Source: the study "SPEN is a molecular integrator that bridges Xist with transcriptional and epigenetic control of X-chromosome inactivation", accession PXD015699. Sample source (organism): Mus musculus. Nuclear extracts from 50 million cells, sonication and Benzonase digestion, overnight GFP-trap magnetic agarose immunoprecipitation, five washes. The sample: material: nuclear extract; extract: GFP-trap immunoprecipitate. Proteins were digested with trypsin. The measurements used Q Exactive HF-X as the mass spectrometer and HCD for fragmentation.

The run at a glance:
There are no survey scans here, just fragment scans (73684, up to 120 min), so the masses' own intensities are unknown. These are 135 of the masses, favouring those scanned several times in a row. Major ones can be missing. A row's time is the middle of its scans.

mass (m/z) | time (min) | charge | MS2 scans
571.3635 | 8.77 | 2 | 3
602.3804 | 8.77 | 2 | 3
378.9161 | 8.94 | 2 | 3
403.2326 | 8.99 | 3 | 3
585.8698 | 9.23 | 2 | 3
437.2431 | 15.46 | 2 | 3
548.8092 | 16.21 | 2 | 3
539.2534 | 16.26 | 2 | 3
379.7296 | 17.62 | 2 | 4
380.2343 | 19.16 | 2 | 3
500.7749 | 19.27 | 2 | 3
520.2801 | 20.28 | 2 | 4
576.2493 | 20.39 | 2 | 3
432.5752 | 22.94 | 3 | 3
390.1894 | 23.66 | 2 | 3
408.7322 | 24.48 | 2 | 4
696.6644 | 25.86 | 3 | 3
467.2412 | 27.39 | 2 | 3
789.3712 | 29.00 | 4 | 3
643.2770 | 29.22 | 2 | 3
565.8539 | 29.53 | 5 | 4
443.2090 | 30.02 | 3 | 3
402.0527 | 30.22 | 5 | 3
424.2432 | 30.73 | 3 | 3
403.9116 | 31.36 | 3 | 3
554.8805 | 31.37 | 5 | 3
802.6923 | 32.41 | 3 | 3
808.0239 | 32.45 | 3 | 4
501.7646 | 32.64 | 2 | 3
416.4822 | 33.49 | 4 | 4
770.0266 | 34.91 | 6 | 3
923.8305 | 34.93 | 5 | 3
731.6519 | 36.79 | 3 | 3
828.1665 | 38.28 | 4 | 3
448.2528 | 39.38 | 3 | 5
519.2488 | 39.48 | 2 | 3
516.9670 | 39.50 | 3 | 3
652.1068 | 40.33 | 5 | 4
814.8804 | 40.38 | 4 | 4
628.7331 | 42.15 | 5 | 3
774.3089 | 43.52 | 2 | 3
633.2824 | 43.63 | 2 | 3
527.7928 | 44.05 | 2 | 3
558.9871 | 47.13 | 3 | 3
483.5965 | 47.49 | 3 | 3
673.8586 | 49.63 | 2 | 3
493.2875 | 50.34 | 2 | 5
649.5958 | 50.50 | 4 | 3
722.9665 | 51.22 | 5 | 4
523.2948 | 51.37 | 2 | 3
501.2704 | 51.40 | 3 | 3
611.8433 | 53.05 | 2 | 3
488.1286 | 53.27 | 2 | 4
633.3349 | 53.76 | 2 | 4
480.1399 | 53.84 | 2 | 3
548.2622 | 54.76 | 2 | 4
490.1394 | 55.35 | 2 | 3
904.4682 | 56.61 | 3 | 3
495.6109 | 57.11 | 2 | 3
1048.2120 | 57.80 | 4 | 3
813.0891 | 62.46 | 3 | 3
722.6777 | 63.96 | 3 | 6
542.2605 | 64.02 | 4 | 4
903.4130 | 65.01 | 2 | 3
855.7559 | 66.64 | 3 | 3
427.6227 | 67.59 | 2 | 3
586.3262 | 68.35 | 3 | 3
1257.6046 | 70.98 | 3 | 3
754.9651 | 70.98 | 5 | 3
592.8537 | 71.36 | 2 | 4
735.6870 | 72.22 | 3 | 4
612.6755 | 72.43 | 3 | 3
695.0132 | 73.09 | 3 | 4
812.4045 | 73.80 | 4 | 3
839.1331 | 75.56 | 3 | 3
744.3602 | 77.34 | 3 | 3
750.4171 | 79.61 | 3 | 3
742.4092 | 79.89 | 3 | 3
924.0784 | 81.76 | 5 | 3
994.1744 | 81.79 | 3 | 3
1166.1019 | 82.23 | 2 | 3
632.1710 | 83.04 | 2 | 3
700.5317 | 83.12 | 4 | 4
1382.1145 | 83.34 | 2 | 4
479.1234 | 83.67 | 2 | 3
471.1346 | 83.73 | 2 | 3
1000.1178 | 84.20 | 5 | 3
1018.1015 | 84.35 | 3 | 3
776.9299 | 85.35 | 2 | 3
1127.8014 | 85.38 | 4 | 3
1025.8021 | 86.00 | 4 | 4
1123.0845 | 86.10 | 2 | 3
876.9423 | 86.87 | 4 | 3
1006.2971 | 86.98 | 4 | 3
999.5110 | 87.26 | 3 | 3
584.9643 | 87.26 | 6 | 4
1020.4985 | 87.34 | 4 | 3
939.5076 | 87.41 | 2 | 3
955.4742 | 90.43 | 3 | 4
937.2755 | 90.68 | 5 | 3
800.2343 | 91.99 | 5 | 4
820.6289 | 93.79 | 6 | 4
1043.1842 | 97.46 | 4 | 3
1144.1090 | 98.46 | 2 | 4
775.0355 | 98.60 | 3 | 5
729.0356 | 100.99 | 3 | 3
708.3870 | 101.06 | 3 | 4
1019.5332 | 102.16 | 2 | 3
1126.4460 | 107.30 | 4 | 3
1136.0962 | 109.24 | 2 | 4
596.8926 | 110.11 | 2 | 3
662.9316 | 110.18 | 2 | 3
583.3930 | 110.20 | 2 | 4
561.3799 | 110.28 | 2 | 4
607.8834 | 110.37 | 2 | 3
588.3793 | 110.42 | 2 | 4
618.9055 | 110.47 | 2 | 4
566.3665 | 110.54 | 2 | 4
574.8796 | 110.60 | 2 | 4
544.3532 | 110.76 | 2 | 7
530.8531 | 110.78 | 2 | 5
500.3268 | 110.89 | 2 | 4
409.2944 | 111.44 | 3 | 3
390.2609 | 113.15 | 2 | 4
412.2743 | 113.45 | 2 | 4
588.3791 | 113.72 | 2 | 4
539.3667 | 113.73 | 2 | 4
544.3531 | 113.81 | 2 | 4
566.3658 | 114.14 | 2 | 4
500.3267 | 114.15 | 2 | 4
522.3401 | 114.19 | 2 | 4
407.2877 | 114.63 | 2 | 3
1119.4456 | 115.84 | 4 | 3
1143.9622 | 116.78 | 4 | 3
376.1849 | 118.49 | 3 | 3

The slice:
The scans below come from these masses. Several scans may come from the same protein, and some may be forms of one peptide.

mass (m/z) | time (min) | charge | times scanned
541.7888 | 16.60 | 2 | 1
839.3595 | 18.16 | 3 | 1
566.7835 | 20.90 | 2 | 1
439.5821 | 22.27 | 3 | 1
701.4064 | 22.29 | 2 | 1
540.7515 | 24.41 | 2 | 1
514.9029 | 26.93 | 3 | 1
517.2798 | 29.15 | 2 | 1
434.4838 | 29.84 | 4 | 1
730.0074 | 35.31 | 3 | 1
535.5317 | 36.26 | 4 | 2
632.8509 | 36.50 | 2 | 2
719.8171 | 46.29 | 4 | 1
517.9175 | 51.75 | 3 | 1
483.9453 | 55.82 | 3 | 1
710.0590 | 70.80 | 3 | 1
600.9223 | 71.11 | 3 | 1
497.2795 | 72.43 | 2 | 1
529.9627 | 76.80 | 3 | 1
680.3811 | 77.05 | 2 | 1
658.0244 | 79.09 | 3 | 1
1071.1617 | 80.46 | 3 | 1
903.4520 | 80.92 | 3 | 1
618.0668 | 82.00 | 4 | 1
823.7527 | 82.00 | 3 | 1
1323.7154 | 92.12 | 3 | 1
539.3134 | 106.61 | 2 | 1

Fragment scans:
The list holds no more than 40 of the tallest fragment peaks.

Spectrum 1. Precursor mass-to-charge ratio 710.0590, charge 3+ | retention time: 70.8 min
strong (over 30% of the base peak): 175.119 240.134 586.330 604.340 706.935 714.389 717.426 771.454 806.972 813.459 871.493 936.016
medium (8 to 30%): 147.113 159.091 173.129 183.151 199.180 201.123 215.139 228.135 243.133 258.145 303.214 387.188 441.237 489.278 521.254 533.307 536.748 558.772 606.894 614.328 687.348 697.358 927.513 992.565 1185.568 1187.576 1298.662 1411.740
Peptide call: GSLEEAEAERLLLIATEKR
ID confidence: firm
Not ruled out: none close
Protein: Anillin (Anln, Q8K298)
Peak labels: 871.493 = y15²⁺; 936.016 = y16²⁺; 586.330 = y5-H2O; 806.972 = y14²⁺; 240.134 = b3-H2O; 175.119 = y1; 604.340 = y5; 771.454 = y13²⁺; 717.426 = y6; 706.935 = y12²⁺; 303.214 = y2; 992.565 = y17²⁺; 243.133 = LE internal; 533.307 = y4; 173.129 = SL-CO internal; 258.145 = b3; 201.123 = SL internal; 536.748 = b10²⁺; 215.139 = LE-CO internal; 1185.568 = b11; 387.188 = b4; 1298.662 = b12; 606.894 = y10²⁺; 1411.740 = b13

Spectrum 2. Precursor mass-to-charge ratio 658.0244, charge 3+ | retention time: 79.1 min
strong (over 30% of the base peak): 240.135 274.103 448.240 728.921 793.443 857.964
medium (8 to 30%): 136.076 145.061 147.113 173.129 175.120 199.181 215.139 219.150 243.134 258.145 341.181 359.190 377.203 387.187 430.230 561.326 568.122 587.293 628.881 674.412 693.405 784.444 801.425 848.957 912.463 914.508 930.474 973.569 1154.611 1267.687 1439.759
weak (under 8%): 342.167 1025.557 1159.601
Compared with scan 1, this peptide measures about 156.10 Da lighter. Recurring here: that scan's b3 and b4. Shifted by that mass, divided by the ion's charge: scan 1's y2 to 147.113 (y1 here), y4 to 377.203 (y3 here), y5 to 448.240 (y4 here), y6 to 561.326 (y5 here), y12²⁺ to 628.881 (y11²⁺ here).
Peptide call: GSLEEAEAERLLLIATEK
ID confidence: firm
Not ruled out: none close
Protein: Anillin (Anln, Q8K298)
Peak labels: 857.964 = y15²⁺; 793.443 = y14²⁺; 240.135 = b3-H2O; 728.921 = y13²⁺; 448.240 = y4; 243.134 = LE internal; 848.957 = b16²⁺; 147.113 = y1; 258.145 = b3; 215.139 = LE-CO internal; 693.405 = y12²⁺; 377.203 = y3; 914.508 = y16²⁺; 674.412 = y6; 628.881 = y11²⁺; 561.326 = y5; 784.444 = y14-H2O²⁺; 359.190 = y3-H2O; 145.061 = b2; 387.187 = b4; 430.230 = y4-H2O

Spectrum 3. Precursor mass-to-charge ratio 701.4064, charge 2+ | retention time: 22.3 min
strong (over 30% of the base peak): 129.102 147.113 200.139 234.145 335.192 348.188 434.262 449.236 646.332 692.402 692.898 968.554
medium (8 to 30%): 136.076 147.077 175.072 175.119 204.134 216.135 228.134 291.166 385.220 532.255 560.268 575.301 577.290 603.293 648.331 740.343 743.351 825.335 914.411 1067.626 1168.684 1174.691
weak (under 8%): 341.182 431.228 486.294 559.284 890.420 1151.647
Peptide call: QVIVRKEDVTSK
ID confidence: good
Not ruled out: none close
Protein: Anillin (Anln, Q8K298)
Peak labels: 692.898 = p-NH3²⁺; 692.402 = p-H2O²⁺; 129.102 = y1-H2O; 234.145 = y2; 968.554 = b8; 434.262 = y4; 147.113 = y1; 200.139 = a2; 335.192 = y3; 228.134 = b2; 532.255 = y5-NH3; 1067.626 = b9; 216.135 = y2-H2O; 1174.691 = y10; 1168.684 = b10; 1151.647 = b10-NH3

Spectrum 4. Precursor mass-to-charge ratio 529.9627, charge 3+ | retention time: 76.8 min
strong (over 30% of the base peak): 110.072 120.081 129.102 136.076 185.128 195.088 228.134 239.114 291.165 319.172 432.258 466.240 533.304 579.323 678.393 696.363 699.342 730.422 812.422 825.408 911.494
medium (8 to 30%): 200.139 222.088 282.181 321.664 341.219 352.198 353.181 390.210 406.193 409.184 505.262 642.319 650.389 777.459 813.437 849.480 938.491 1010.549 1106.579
Peptide call: LALPSPALEYTLGSR
ID confidence: firm
Not ruled out: none close
Protein: Interferon regulatory factor 2-binding protein 1 (Irf2bp1, Q8R3Y8)
Peak labels: 136.076 = Imm-Y; 185.128 = b2; 696.363 = y6; 319.172 = y3; 533.304 = y5; 825.408 = y7; 432.258 = y4; 505.262 = y9²⁺; 353.181 = PSPA internal; 650.389 = b7; 282.181 = ALP internal; 938.491 = y8; 1106.579 = y10

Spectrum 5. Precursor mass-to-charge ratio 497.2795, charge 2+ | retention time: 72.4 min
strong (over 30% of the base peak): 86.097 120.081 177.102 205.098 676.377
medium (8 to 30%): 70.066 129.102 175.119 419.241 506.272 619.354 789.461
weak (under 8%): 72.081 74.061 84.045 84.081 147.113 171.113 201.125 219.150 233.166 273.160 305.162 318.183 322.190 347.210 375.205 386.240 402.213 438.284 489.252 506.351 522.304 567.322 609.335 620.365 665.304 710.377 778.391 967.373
Peptide call: GFLGLSPFR
ID confidence: firm
Not ruled out: none close
Protein: HAUS augmin-like complex, subunit 6 (Haus6, Q6NV99)
Peak labels: 86.097 = Imm-L/I; 676.377 = y6; 177.102 = a2; 120.081 = Imm-F; 205.098 = b2; 506.272 = y4; 789.461 = y7; 175.119 = y1; 419.241 = y3; 619.354 = y5; 70.066 = Imm-P; 402.213 = y3-NH3; 171.113 = LG internal; 318.183 = b3; 201.125 = LS internal; 347.210 = a4; 489.252 = y4-NH3; 375.205 = b4; 322.190 = y2; 305.162 = y2-NH3

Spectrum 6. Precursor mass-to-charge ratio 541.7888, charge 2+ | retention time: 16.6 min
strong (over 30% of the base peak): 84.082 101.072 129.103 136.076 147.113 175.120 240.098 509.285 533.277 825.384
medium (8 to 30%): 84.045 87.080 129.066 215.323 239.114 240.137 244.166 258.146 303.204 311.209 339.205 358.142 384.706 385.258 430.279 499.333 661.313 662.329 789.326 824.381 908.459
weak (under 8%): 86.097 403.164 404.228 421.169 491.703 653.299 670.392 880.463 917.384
Peptide call: RETHEALAR
ID confidence: fair
Not ruled out: none close
Protein: Mitotic spindle assembly checkpoint protein MAD1 (Mad1l1, Q9WTX8), if the peptide is right
Peak labels: 533.277 = p-NH3²⁺; 175.120 = y1; 84.045 = Imm-E-H2O; 430.279 = y4; 908.459 = b8; 653.299 = b5; 86.097 = Imm-L/I; 880.463 = a8

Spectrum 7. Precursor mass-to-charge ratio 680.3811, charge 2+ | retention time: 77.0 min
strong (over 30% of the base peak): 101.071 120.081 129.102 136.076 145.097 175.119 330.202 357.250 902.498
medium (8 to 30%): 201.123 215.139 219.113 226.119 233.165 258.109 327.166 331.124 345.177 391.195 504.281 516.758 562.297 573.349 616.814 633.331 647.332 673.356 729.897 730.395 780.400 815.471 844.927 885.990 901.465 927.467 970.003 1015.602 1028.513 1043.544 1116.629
Peptide call: GSVTLSEICLPLK
ID confidence: firm
Not ruled out: none close
Protein: Anillin (Anln, Q8K298)
Peak labels: 129.102 = y1-H2O; 357.250 = y3; 902.498 = y8; 226.119 = b3-H2O; 327.166 = b4-H2O; 1015.602 = y9; 345.177 = b4; 1116.629 = y10; 815.471 = y7; 573.349 = y5

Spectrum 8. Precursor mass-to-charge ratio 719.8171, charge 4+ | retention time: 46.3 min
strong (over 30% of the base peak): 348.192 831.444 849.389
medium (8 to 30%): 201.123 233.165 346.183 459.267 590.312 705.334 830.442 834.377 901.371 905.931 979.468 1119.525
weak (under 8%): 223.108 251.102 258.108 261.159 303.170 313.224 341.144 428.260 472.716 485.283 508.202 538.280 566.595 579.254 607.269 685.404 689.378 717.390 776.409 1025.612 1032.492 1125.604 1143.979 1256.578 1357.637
Peptide call: LTDTSKDDENHEESEALQEDMLGNR
ID confidence: good
Not ruled out: none close
Protein: Cell division cycle and apoptosis regulator protein 1 (Ccar1, Q8CH18)
Peak labels: 901.371 = b16²⁺; 834.377 = y7; 346.183 = y3; 705.334 = y6; 459.267 = y4; 590.312 = y5; 1143.979 = b20²⁺; 472.716 = y8-H2O²⁺
Probably co-isolated: SIFIPQDTHSAEDGNQGTIK (3+, m/z 720.02): 201.123 = b2; 348.192 = b3; 717.390 = y7; 1032.492 = y10; 1119.525 = y11; 1256.578 = y12; 1357.637 = y13

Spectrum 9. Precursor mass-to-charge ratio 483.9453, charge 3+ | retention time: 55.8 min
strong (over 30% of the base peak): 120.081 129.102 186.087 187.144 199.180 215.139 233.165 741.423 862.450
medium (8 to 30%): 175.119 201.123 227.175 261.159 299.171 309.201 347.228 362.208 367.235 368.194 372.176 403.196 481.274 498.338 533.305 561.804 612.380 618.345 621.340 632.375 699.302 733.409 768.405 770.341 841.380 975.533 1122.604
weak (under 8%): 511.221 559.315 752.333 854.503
Peptide call: ITLFLEEEKSLK
ID confidence: firm
Not ruled out: none close
Protein: Anillin (Anln, Q8K298)
Peak labels: 120.081 = Imm-F; 187.144 = a2; 215.139 = b2; 129.102 = y1-H2O; 862.450 = y7; 975.533 = y8; 561.804 = y9²⁺; 733.409 = y6; 1122.604 = y9; 372.176 = LEE internal; 618.345 = y10²⁺; 347.228 = y3; 362.208 = TLF internal
Probably co-isolated: ANLLSLAASQHSGPS (3+, m/z 484.92): 186.087 = b2; 299.171 = b3; 699.302 = y7; 770.341 = y8; 841.380 = y9

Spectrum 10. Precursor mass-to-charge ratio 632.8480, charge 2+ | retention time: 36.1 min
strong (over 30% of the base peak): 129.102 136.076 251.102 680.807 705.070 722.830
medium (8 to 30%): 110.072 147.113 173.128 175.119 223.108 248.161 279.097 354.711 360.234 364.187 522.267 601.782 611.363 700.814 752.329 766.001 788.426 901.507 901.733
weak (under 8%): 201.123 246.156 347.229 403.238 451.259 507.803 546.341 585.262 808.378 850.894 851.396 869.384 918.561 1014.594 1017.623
Peptide call: SYLIQVEREK
ID confidence: good
Not ruled out: none close
Protein: Mitotic spindle assembly checkpoint protein MAD1 (Mad1l1, Q9WTX8)
Peak labels: 251.102 = b2; 129.102 = y1-H2O; 136.076 = Imm-Y; 223.108 = a2; 364.187 = b3; 147.113 = y1; 788.426 = y6; 901.507 = y7; 1014.594 = y8; 507.803 = y8²⁺; 451.259 = y7²⁺

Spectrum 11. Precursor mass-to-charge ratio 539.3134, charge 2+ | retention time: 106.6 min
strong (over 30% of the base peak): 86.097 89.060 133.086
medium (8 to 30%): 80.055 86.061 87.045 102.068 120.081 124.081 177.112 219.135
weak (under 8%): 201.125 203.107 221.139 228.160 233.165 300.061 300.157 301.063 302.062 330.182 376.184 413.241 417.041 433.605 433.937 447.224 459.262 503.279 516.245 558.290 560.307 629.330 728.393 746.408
Peptide call: FLDALVSLLS
ID confidence: firm
Not ruled out: none close
Protein: Cell division control protein 45 homolog (Cdc45, Q9Z1X9)
Peak labels: 86.097 = Imm-L/I; 120.081 = Imm-F; 219.135 = y2; 233.165 = a2; 201.125 = y2-H2O; 300.157 = LDA internal; 728.393 = b7-H2O; 560.307 = b5; 447.224 = b4; 376.184 = b3; 413.241 = LDAL internal; 746.408 = b7

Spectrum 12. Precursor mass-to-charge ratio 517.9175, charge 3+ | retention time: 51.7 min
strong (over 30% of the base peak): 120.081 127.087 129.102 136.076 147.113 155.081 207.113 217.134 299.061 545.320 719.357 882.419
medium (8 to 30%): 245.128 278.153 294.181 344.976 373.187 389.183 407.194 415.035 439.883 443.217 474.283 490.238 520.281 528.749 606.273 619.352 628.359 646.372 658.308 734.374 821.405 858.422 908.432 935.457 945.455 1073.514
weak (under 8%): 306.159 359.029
Peptide call: SFPFQSSLSQHMR
ID confidence: firm
Not ruled out: none close
Protein: Zinc finger protein 516 (Znf516, Q7TSH3)
Peak labels: 120.081 = Imm-F; 207.113 = a2; 945.455 = y8; 528.749 = y9-NH3²⁺; 658.308 = y5; 439.883 = y11³⁺; 373.187 = PFQ internal; 443.217 = y3; 1073.514 = y9; 858.422 = y7; 306.159 = y2

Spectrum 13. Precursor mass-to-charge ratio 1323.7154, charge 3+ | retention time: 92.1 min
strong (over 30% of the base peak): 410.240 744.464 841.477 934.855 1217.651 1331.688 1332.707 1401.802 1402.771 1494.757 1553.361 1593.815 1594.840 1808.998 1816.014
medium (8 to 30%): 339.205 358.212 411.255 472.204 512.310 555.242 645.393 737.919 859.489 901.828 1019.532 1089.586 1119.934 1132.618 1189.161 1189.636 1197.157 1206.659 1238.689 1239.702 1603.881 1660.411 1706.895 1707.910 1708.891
Peptide call: LLLPTPTIKQESKDGEENVGLIVYNGAMVDVGSLLQK
ID confidence: good
Not ruled out: none close
Protein: Cell division cycle and apoptosis regulator protein 1 (Ccar1, Q8CH18)
Peak labels: 1494.757 = y14; 841.477 = y8-H2O; 1593.815 = y15; 744.464 = y7; 1331.688 = y13; 1217.651 = y12; 859.489 = y8; 1707.910 = y32-NH3²⁺; 645.393 = y6; 1603.881 = b15-H2O; 472.204 = EENV internal; 1706.895 = y16; 1089.586 = y10

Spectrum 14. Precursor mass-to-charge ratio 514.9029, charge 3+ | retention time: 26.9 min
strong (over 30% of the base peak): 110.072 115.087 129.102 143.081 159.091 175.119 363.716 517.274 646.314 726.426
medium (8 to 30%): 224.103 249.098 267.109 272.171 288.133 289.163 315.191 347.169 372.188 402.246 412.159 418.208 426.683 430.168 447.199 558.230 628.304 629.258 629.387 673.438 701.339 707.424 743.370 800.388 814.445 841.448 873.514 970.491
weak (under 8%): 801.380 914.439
Peptide call: HEYQANGPEDLNR
ID confidence: firm
Not ruled out: none close
Protein: Destrin (Dstn, Q9R0P5)
Peak labels: 175.119 = y1; 110.072 = Imm-H; 646.314 = y5; 517.274 = y4; 267.109 = b2; 402.246 = y3; 372.188 = y6²⁺; 628.304 = y5-H2O; 558.230 = b4; 743.370 = y6; 289.163 = y2; 800.388 = y7; 249.098 = b2-H2O; 412.159 = b3-H2O; 430.168 = b3; 914.439 = y8

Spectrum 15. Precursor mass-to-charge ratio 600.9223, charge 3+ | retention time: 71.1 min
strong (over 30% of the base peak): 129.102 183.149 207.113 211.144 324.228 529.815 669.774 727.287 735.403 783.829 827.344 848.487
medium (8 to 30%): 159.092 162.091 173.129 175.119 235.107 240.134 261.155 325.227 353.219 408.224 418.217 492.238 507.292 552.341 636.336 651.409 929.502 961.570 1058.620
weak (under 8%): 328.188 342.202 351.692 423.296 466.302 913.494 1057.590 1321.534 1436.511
Peptide call: FSLDCPSCDMM[Oxidation]E[Dehydrated]LRR
ID confidence: speculative
Not ruled out: FSLDCPSCDM[Oxidation]ME[Dehydrated]LRR [speculative]; FSLDCPS[Dehydrated]CDMM[Oxidation]ELRR [speculative]; FSLDCPSCD[Dehydrated]MM[Oxidation]ELRR [speculative]
Same sequence; the site is what is uncertain.
Protein: Cell division cycle and apoptosis regulator protein 1 (Ccar1, Q8CH18), if the peptide is right
Peak labels (best match): 827.344 = y14²⁺; 783.829 = y13²⁺; 727.287 = y12²⁺; 207.113 = a2; 669.774 = y11²⁺; 175.119 = y1; 235.107 = b2; 351.692 = y5²⁺

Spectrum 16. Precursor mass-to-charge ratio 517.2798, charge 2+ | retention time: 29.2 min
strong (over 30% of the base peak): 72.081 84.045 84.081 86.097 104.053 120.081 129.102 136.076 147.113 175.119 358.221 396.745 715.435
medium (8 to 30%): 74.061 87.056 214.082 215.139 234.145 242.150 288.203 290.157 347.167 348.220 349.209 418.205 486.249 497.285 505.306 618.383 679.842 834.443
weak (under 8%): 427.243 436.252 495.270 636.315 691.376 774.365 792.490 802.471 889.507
Peptide call: GSSSPLGVTTK
ID confidence: firm
Not ruled out: none close
Protein: Zinc finger protein 516 (Znf516, Q7TSH3)
Peak labels: 129.102 = y1-H2O; 86.097 = Imm-L/I; 72.081 = Imm-V; 84.081 = Imm-K-NH3; 147.113 = y1; 358.221 = y7²⁺; 715.435 = y7; 214.082 = b3-H2O; 349.209 = y3; 74.061 = Imm-T; 505.306 = y5; 618.383 = y6; 802.471 = y8; 436.252 = y9-H2O²⁺; 889.507 = y9

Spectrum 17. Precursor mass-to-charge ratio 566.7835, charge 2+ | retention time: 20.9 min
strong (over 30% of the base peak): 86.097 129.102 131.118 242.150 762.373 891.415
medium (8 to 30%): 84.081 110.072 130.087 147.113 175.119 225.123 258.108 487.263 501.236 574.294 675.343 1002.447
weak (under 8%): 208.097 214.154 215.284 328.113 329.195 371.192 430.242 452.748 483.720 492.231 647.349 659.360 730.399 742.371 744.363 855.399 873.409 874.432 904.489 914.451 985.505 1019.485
Peptide call: LQESTSGTGPR
ID confidence: firm
Not ruled out: none close
Protein: Lymphoid enhancer-binding factor 1 (Lef1, P27782)
Peak labels: 86.097 = Imm-L/I; 891.415 = y9; 242.150 = b2; 762.373 = y8; 225.123 = b2-NH3; 574.294 = y6; 501.236 = y10-H2O²⁺; 675.343 = y7; 487.263 = y5; 1002.447 = y10-NH3; 175.119 = y1; 258.108 = QE internal; 371.192 = b3; 873.409 = y9-H2O; 214.154 = a2; 329.195 = y3; 430.242 = y4; 744.363 = y8-H2O

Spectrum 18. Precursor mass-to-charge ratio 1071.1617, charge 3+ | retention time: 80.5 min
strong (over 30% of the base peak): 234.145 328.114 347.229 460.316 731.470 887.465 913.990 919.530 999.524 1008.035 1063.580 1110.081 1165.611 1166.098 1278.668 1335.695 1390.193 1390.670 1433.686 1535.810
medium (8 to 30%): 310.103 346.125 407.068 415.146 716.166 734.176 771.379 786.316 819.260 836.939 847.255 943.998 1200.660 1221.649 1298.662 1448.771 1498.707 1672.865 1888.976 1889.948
Peptide call: ESES[Dehydrated]CDCLQGFQLTH[Oxidation]SLGGGTGSGMGTLLISK
ID confidence: tentative
Not ruled out: none close
Protein: Tubulin beta-2A chain (Tubb2a, Q7TMM9) (or a close relative), if the peptide is right
Peak labels: 1335.695 = y15; 234.145 = y2; 1390.670 = y28-NH3²⁺; 1433.686 = y29²⁺; 1063.580 = y11; 328.114 = b3-H2O; 347.229 = y3; 1535.810 = y17; 1278.668 = y14; 460.316 = y4; 731.470 = y7; 919.530 = y9; 1221.649 = y13; 415.146 = b4; 1448.771 = y16; 346.125 = b3

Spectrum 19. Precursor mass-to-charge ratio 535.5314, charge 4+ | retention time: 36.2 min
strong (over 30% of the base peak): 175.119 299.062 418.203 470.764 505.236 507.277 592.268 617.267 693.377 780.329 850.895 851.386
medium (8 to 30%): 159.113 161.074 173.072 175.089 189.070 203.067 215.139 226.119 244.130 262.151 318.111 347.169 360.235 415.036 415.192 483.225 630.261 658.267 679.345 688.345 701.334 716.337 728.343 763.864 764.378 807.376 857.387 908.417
Peptide call: KDPSSNAAHGPLLSASVSSSVK
ID confidence: good
Not ruled out: none close
Protein: Anillin (Anln, Q8K298)
Peak labels: 507.277 = y5; 693.377 = y7; 688.345 = b14²⁺; 679.345 = b14-H2O²⁺; 483.225 = b10²⁺; 226.119 = b2-H2O; 244.130 = b2; 908.417 = b9

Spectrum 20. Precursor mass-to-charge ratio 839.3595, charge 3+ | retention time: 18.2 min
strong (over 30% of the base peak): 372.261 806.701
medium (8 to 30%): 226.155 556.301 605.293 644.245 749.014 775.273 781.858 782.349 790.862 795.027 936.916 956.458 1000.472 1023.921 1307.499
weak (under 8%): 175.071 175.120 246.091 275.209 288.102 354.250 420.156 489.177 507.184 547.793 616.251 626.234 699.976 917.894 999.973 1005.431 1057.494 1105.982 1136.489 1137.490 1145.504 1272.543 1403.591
Peptide call: unidentified

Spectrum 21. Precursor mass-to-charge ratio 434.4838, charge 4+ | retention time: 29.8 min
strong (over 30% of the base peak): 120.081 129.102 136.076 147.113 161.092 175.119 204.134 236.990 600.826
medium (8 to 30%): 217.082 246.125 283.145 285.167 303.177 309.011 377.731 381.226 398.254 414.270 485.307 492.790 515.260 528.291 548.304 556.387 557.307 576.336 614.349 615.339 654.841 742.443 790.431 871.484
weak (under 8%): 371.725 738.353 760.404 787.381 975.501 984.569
Peptide call: QRLFSQGQDVSDKVK
ID confidence: good
Not ruled out: none close
Protein: Afadin (Afdn, Q9QZQ1)
Peak labels: 129.102 = y1-H2O; 120.081 = Imm-F; 147.113 = y1; 576.336 = y5; 285.167 = b2; 528.291 = b4-NH3; 790.431 = y7; 381.226 = b3-NH3; 398.254 = b3; 760.404 = b6

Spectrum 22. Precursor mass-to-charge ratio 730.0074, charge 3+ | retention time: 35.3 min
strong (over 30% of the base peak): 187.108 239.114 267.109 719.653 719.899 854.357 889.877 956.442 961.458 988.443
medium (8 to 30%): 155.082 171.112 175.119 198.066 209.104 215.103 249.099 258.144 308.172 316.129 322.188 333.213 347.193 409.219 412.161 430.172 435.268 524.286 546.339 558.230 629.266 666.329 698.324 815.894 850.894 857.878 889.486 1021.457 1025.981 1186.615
Compared with scan 14, the neutral mass is about 645.31 Da heavier. Shared peaks include scan 14's b2, b3 and b4.
Peptide call: HEYQANGPEDLNRTCIAEK
ID confidence: good
Not ruled out: none close
Protein: Destrin (Dstn, Q9R0P5)
Peak labels: 267.109 = b2; 961.458 = y17²⁺; 239.114 = a2; 249.099 = b2-H2O; 1021.457 = b18²⁺; 258.144 = y2-H2O; 1025.981 = y18²⁺; 347.193 = y3; 815.894 = y15²⁺; 412.161 = b3-H2O; 430.172 = b3; 524.286 = y9²⁺; 558.230 = b4; 629.266 = b5

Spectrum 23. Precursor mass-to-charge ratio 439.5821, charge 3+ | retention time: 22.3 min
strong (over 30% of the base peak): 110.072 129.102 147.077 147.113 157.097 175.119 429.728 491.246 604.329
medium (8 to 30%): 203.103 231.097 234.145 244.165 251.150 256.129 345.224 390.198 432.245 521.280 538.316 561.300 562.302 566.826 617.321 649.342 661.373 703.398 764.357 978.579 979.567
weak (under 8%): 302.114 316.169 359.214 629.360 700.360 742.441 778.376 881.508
Peptide call: SPGPPALKHPTSK
ID confidence: firm
Not ruled out: none close
Protein: Interferon regulatory factor 2-binding protein 1 (Irf2bp1, Q8R3Y8)
Peak labels: 129.102 = y1-H2O; 110.072 = Imm-H; 147.113 = y1; 157.097 = a2; 432.245 = y4; 566.826 = y11²⁺; 538.316 = y10²⁺; 978.579 = y9; 234.145 = y2; 359.214 = y10³⁺

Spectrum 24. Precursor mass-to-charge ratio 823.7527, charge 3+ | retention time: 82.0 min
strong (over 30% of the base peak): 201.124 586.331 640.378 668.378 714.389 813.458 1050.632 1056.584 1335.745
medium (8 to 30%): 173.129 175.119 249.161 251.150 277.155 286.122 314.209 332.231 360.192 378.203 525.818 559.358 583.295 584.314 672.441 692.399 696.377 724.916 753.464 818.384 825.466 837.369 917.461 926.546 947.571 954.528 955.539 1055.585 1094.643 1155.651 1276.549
Peptide call: LHDTFGFVDEDVFFQLGAVKGK
ID confidence: good
Not ruled out: none close
Protein: Cell division cycle and apoptosis regulator protein 1 (Ccar1, Q8CH18)
Peak labels: 559.358 = y6; 251.150 = b2; 947.571 = y9; 1094.643 = y10; 1276.549 = b11; 672.441 = y7; 818.384 = b7; 917.461 = b8; 332.231 = y3
Probably co-isolated: LYTLVTYVPVTTFK (2+, m/z 822.97): 277.155 = b2; 378.203 = b3; 692.399 = y6; 954.528 = y8; 1055.585 = y9

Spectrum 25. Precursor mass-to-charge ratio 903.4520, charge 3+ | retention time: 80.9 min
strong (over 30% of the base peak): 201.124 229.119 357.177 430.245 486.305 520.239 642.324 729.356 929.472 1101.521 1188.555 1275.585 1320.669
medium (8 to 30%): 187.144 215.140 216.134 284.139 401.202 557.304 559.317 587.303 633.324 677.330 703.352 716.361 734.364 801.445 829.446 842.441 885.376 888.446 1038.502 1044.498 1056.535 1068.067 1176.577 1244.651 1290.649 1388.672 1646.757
Peptide call: DLQYITISKEELSSGDSLSPDPWK
ID confidence: firm
Not ruled out: none close
Protein: Afadin (Afdn, Q9QZQ1)
Peak labels: 430.245 = y3; 357.177 = b3; 201.124 = a2; 729.356 = y6; 642.324 = y5; 520.239 = b4; 1275.585 = y12; 1101.521 = y10; 1188.555 = y11; 229.119 = b2; 929.472 = y8; 1320.669 = b11; 1038.502 = y19²⁺; 187.144 = IT-CO internal; 1044.498 = y9; 842.441 = y7; 633.324 = b5; 716.361 = b6-H2O; 284.139 = PW internal; 1388.672 = y13; 1176.577 = y21²⁺; 829.446 = b7-H2O; 1646.757 = y15; 216.134 = SK internal; 215.140 = IT internal

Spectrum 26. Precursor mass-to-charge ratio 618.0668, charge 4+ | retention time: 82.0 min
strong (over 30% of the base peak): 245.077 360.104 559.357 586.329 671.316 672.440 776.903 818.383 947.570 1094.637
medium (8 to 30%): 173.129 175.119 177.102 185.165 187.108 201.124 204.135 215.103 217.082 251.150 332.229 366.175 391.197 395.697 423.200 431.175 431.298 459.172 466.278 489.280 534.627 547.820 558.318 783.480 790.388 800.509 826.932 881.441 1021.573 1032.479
Same neutral mass as scan 24, in a different charge state and at about the same time. Recurring here: that scan's b2, b7, y3, y6, y7, y9 and y10.
Peptide call: LHDTFGFVDEDVFFQLGAVKGK
ID confidence: firm
Not ruled out: none close
Protein: Cell division cycle and apoptosis regulator protein 1 (Ccar1, Q8CH18)
Peak labels: 818.383 = b7; 360.104 = DED internal; 671.316 = b6; 559.357 = y6; 1094.637 = y10; 947.570 = y9; 245.077 = DE internal; 776.903 = y14²⁺; 672.440 = y7; 1032.479 = b9; 459.172 = VDED internal; 790.388 = a7; 332.229 = y3; 204.135 = y2; 251.150 = b2; 215.103 = VD internal; 187.108 = y2-NH3; 217.082 = DT internal; 783.480 = y8-NH3; 547.820 = y10²⁺; 423.200 = FFQ internal; 431.298 = y4; 366.175 = b3

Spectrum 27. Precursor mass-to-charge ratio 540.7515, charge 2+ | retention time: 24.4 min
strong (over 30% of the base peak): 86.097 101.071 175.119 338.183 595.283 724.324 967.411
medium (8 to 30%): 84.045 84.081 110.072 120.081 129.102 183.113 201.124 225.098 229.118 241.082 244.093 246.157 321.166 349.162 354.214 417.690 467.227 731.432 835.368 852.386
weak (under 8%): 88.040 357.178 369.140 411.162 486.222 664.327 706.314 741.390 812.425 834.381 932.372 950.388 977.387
Peptide call: LDQEQEYR
ID confidence: firm
Not ruled out: none close
Protein: Afadin (Afdn, Q9QZQ1)
Peak labels: 86.097 = Imm-L/I; 175.119 = y1; 967.411 = y7; 338.183 = y2; 101.071 = Imm-Q; 595.283 = y4; 724.324 = y5; 852.386 = y6; 201.124 = a2; 229.118 = b2; 417.690 = y6-H2O²⁺; 835.368 = y6-NH3; 467.227 = y3; 84.045 = Imm-E-H2O; 244.093 = DQ internal; 357.178 = b3; 950.388 = y7-NH3; 706.314 = y5-H2O; 834.381 = y6-H2O; 88.040 = Imm-D; 486.222 = b4

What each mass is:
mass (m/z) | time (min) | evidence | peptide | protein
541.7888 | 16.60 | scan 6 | RETHEALAR (uncertain) | Mad1l1, if the peptide is right
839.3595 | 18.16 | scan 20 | unknown | -
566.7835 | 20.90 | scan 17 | LQESTSGTGPR | Lef1
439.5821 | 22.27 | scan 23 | SPGPPALKHPTSK | Irf2bp1
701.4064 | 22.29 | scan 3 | QVIVRKEDVTSK | Anln
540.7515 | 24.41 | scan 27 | LDQEQEYR | Afdn
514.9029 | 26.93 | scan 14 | HEYQANGPEDLNR | Dstn
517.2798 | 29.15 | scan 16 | GSSSPLGVTTK | Znf516
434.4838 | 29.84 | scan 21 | QRLFSQGQDVSDKVK | Afdn
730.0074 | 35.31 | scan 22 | HEYQANGPEDLNRTCIAEK | Dstn
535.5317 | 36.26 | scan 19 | KDPSSNAAHGPLLSASVSSSVK | Anln
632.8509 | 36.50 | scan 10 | SYLIQVEREK | Mad1l1
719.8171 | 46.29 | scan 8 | LTDTSKDDENHEESEALQEDMLGNR | Ccar1
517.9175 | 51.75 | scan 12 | SFPFQSSLSQHMR | Znf516
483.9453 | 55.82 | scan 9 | ITLFLEEEKSLK | Anln
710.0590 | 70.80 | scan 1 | GSLEEAEAERLLLIATEKR | Anln
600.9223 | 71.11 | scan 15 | FSLDCPSCDMM[Oxidation]E[Dehydrated]LRR (only a guess) | Ccar1, if the peptide is right
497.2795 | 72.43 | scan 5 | GFLGLSPFR | Haus6
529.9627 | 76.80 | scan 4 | LALPSPALEYTLGSR | Irf2bp1
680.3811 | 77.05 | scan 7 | GSVTLSEICLPLK | Anln
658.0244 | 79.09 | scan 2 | GSLEEAEAERLLLIATEK | Anln
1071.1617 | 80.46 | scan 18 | ESES[Dehydrated]CDCLQGFQLTH[Oxidation]SLGGGTGSGMGTLLISK (only a guess) | Tubb2a (or a close relative), if the peptide is right
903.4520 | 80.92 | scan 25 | DLQYITISKEELSSGDSLSPDPWK | Afdn
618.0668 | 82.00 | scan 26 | LHDTFGFVDEDVFFQLGAVKGK | Ccar1
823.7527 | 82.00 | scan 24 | LHDTFGFVDEDVFFQLGAVKGK | Ccar1
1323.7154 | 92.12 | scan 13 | LLLPTPTIKQESKDGEENVGLIVYNGAMVDVGSLLQK | Ccar1
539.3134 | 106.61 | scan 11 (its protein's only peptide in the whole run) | FLDALVSLLS | Cdc45 (rests on one peptide)

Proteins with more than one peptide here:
- Scans 1, 2, 3, 7, 9 and 19: 6 peptides of Anillin (Anln, Q8K298). These scans cover residues 269-290, 517-528, 686-697, 747-765 and 799-811 of its 1121 residues.
- Scans 4 and 23: 2 peptides of Interferon regulatory factor 2-binding protein 1 (Irf2bp1, Q8R3Y8). These scans cover residues 66-78 and 121-135 of its 584 residues.
- Scans 8, 13, 24 and 26: 3 peptides of Cell division cycle and apoptosis regulator protein 1 (Ccar1, Q8CH18). These scans cover residues 154-175 and 975-1036 of its 1146 residues. Scan 15 may belong here too.
- Scans 12 and 16: 2 peptides of Zinc finger protein 516 (Znf516, Q7TSH3). These scans cover residues 42-54 and 842-852 of its 1157 residues.
- Scans 14 and 22: 2 peptides of Destrin (Dstn, Q9R0P5). These scans cover residues 133-151 of its 165 residues.
- Scans 21, 25 and 27: 3 peptides of Afadin (Afdn, Q9QZQ1). These scans cover residues 578-585, 1492-1515 and 1791-1805 of its 1820 residues.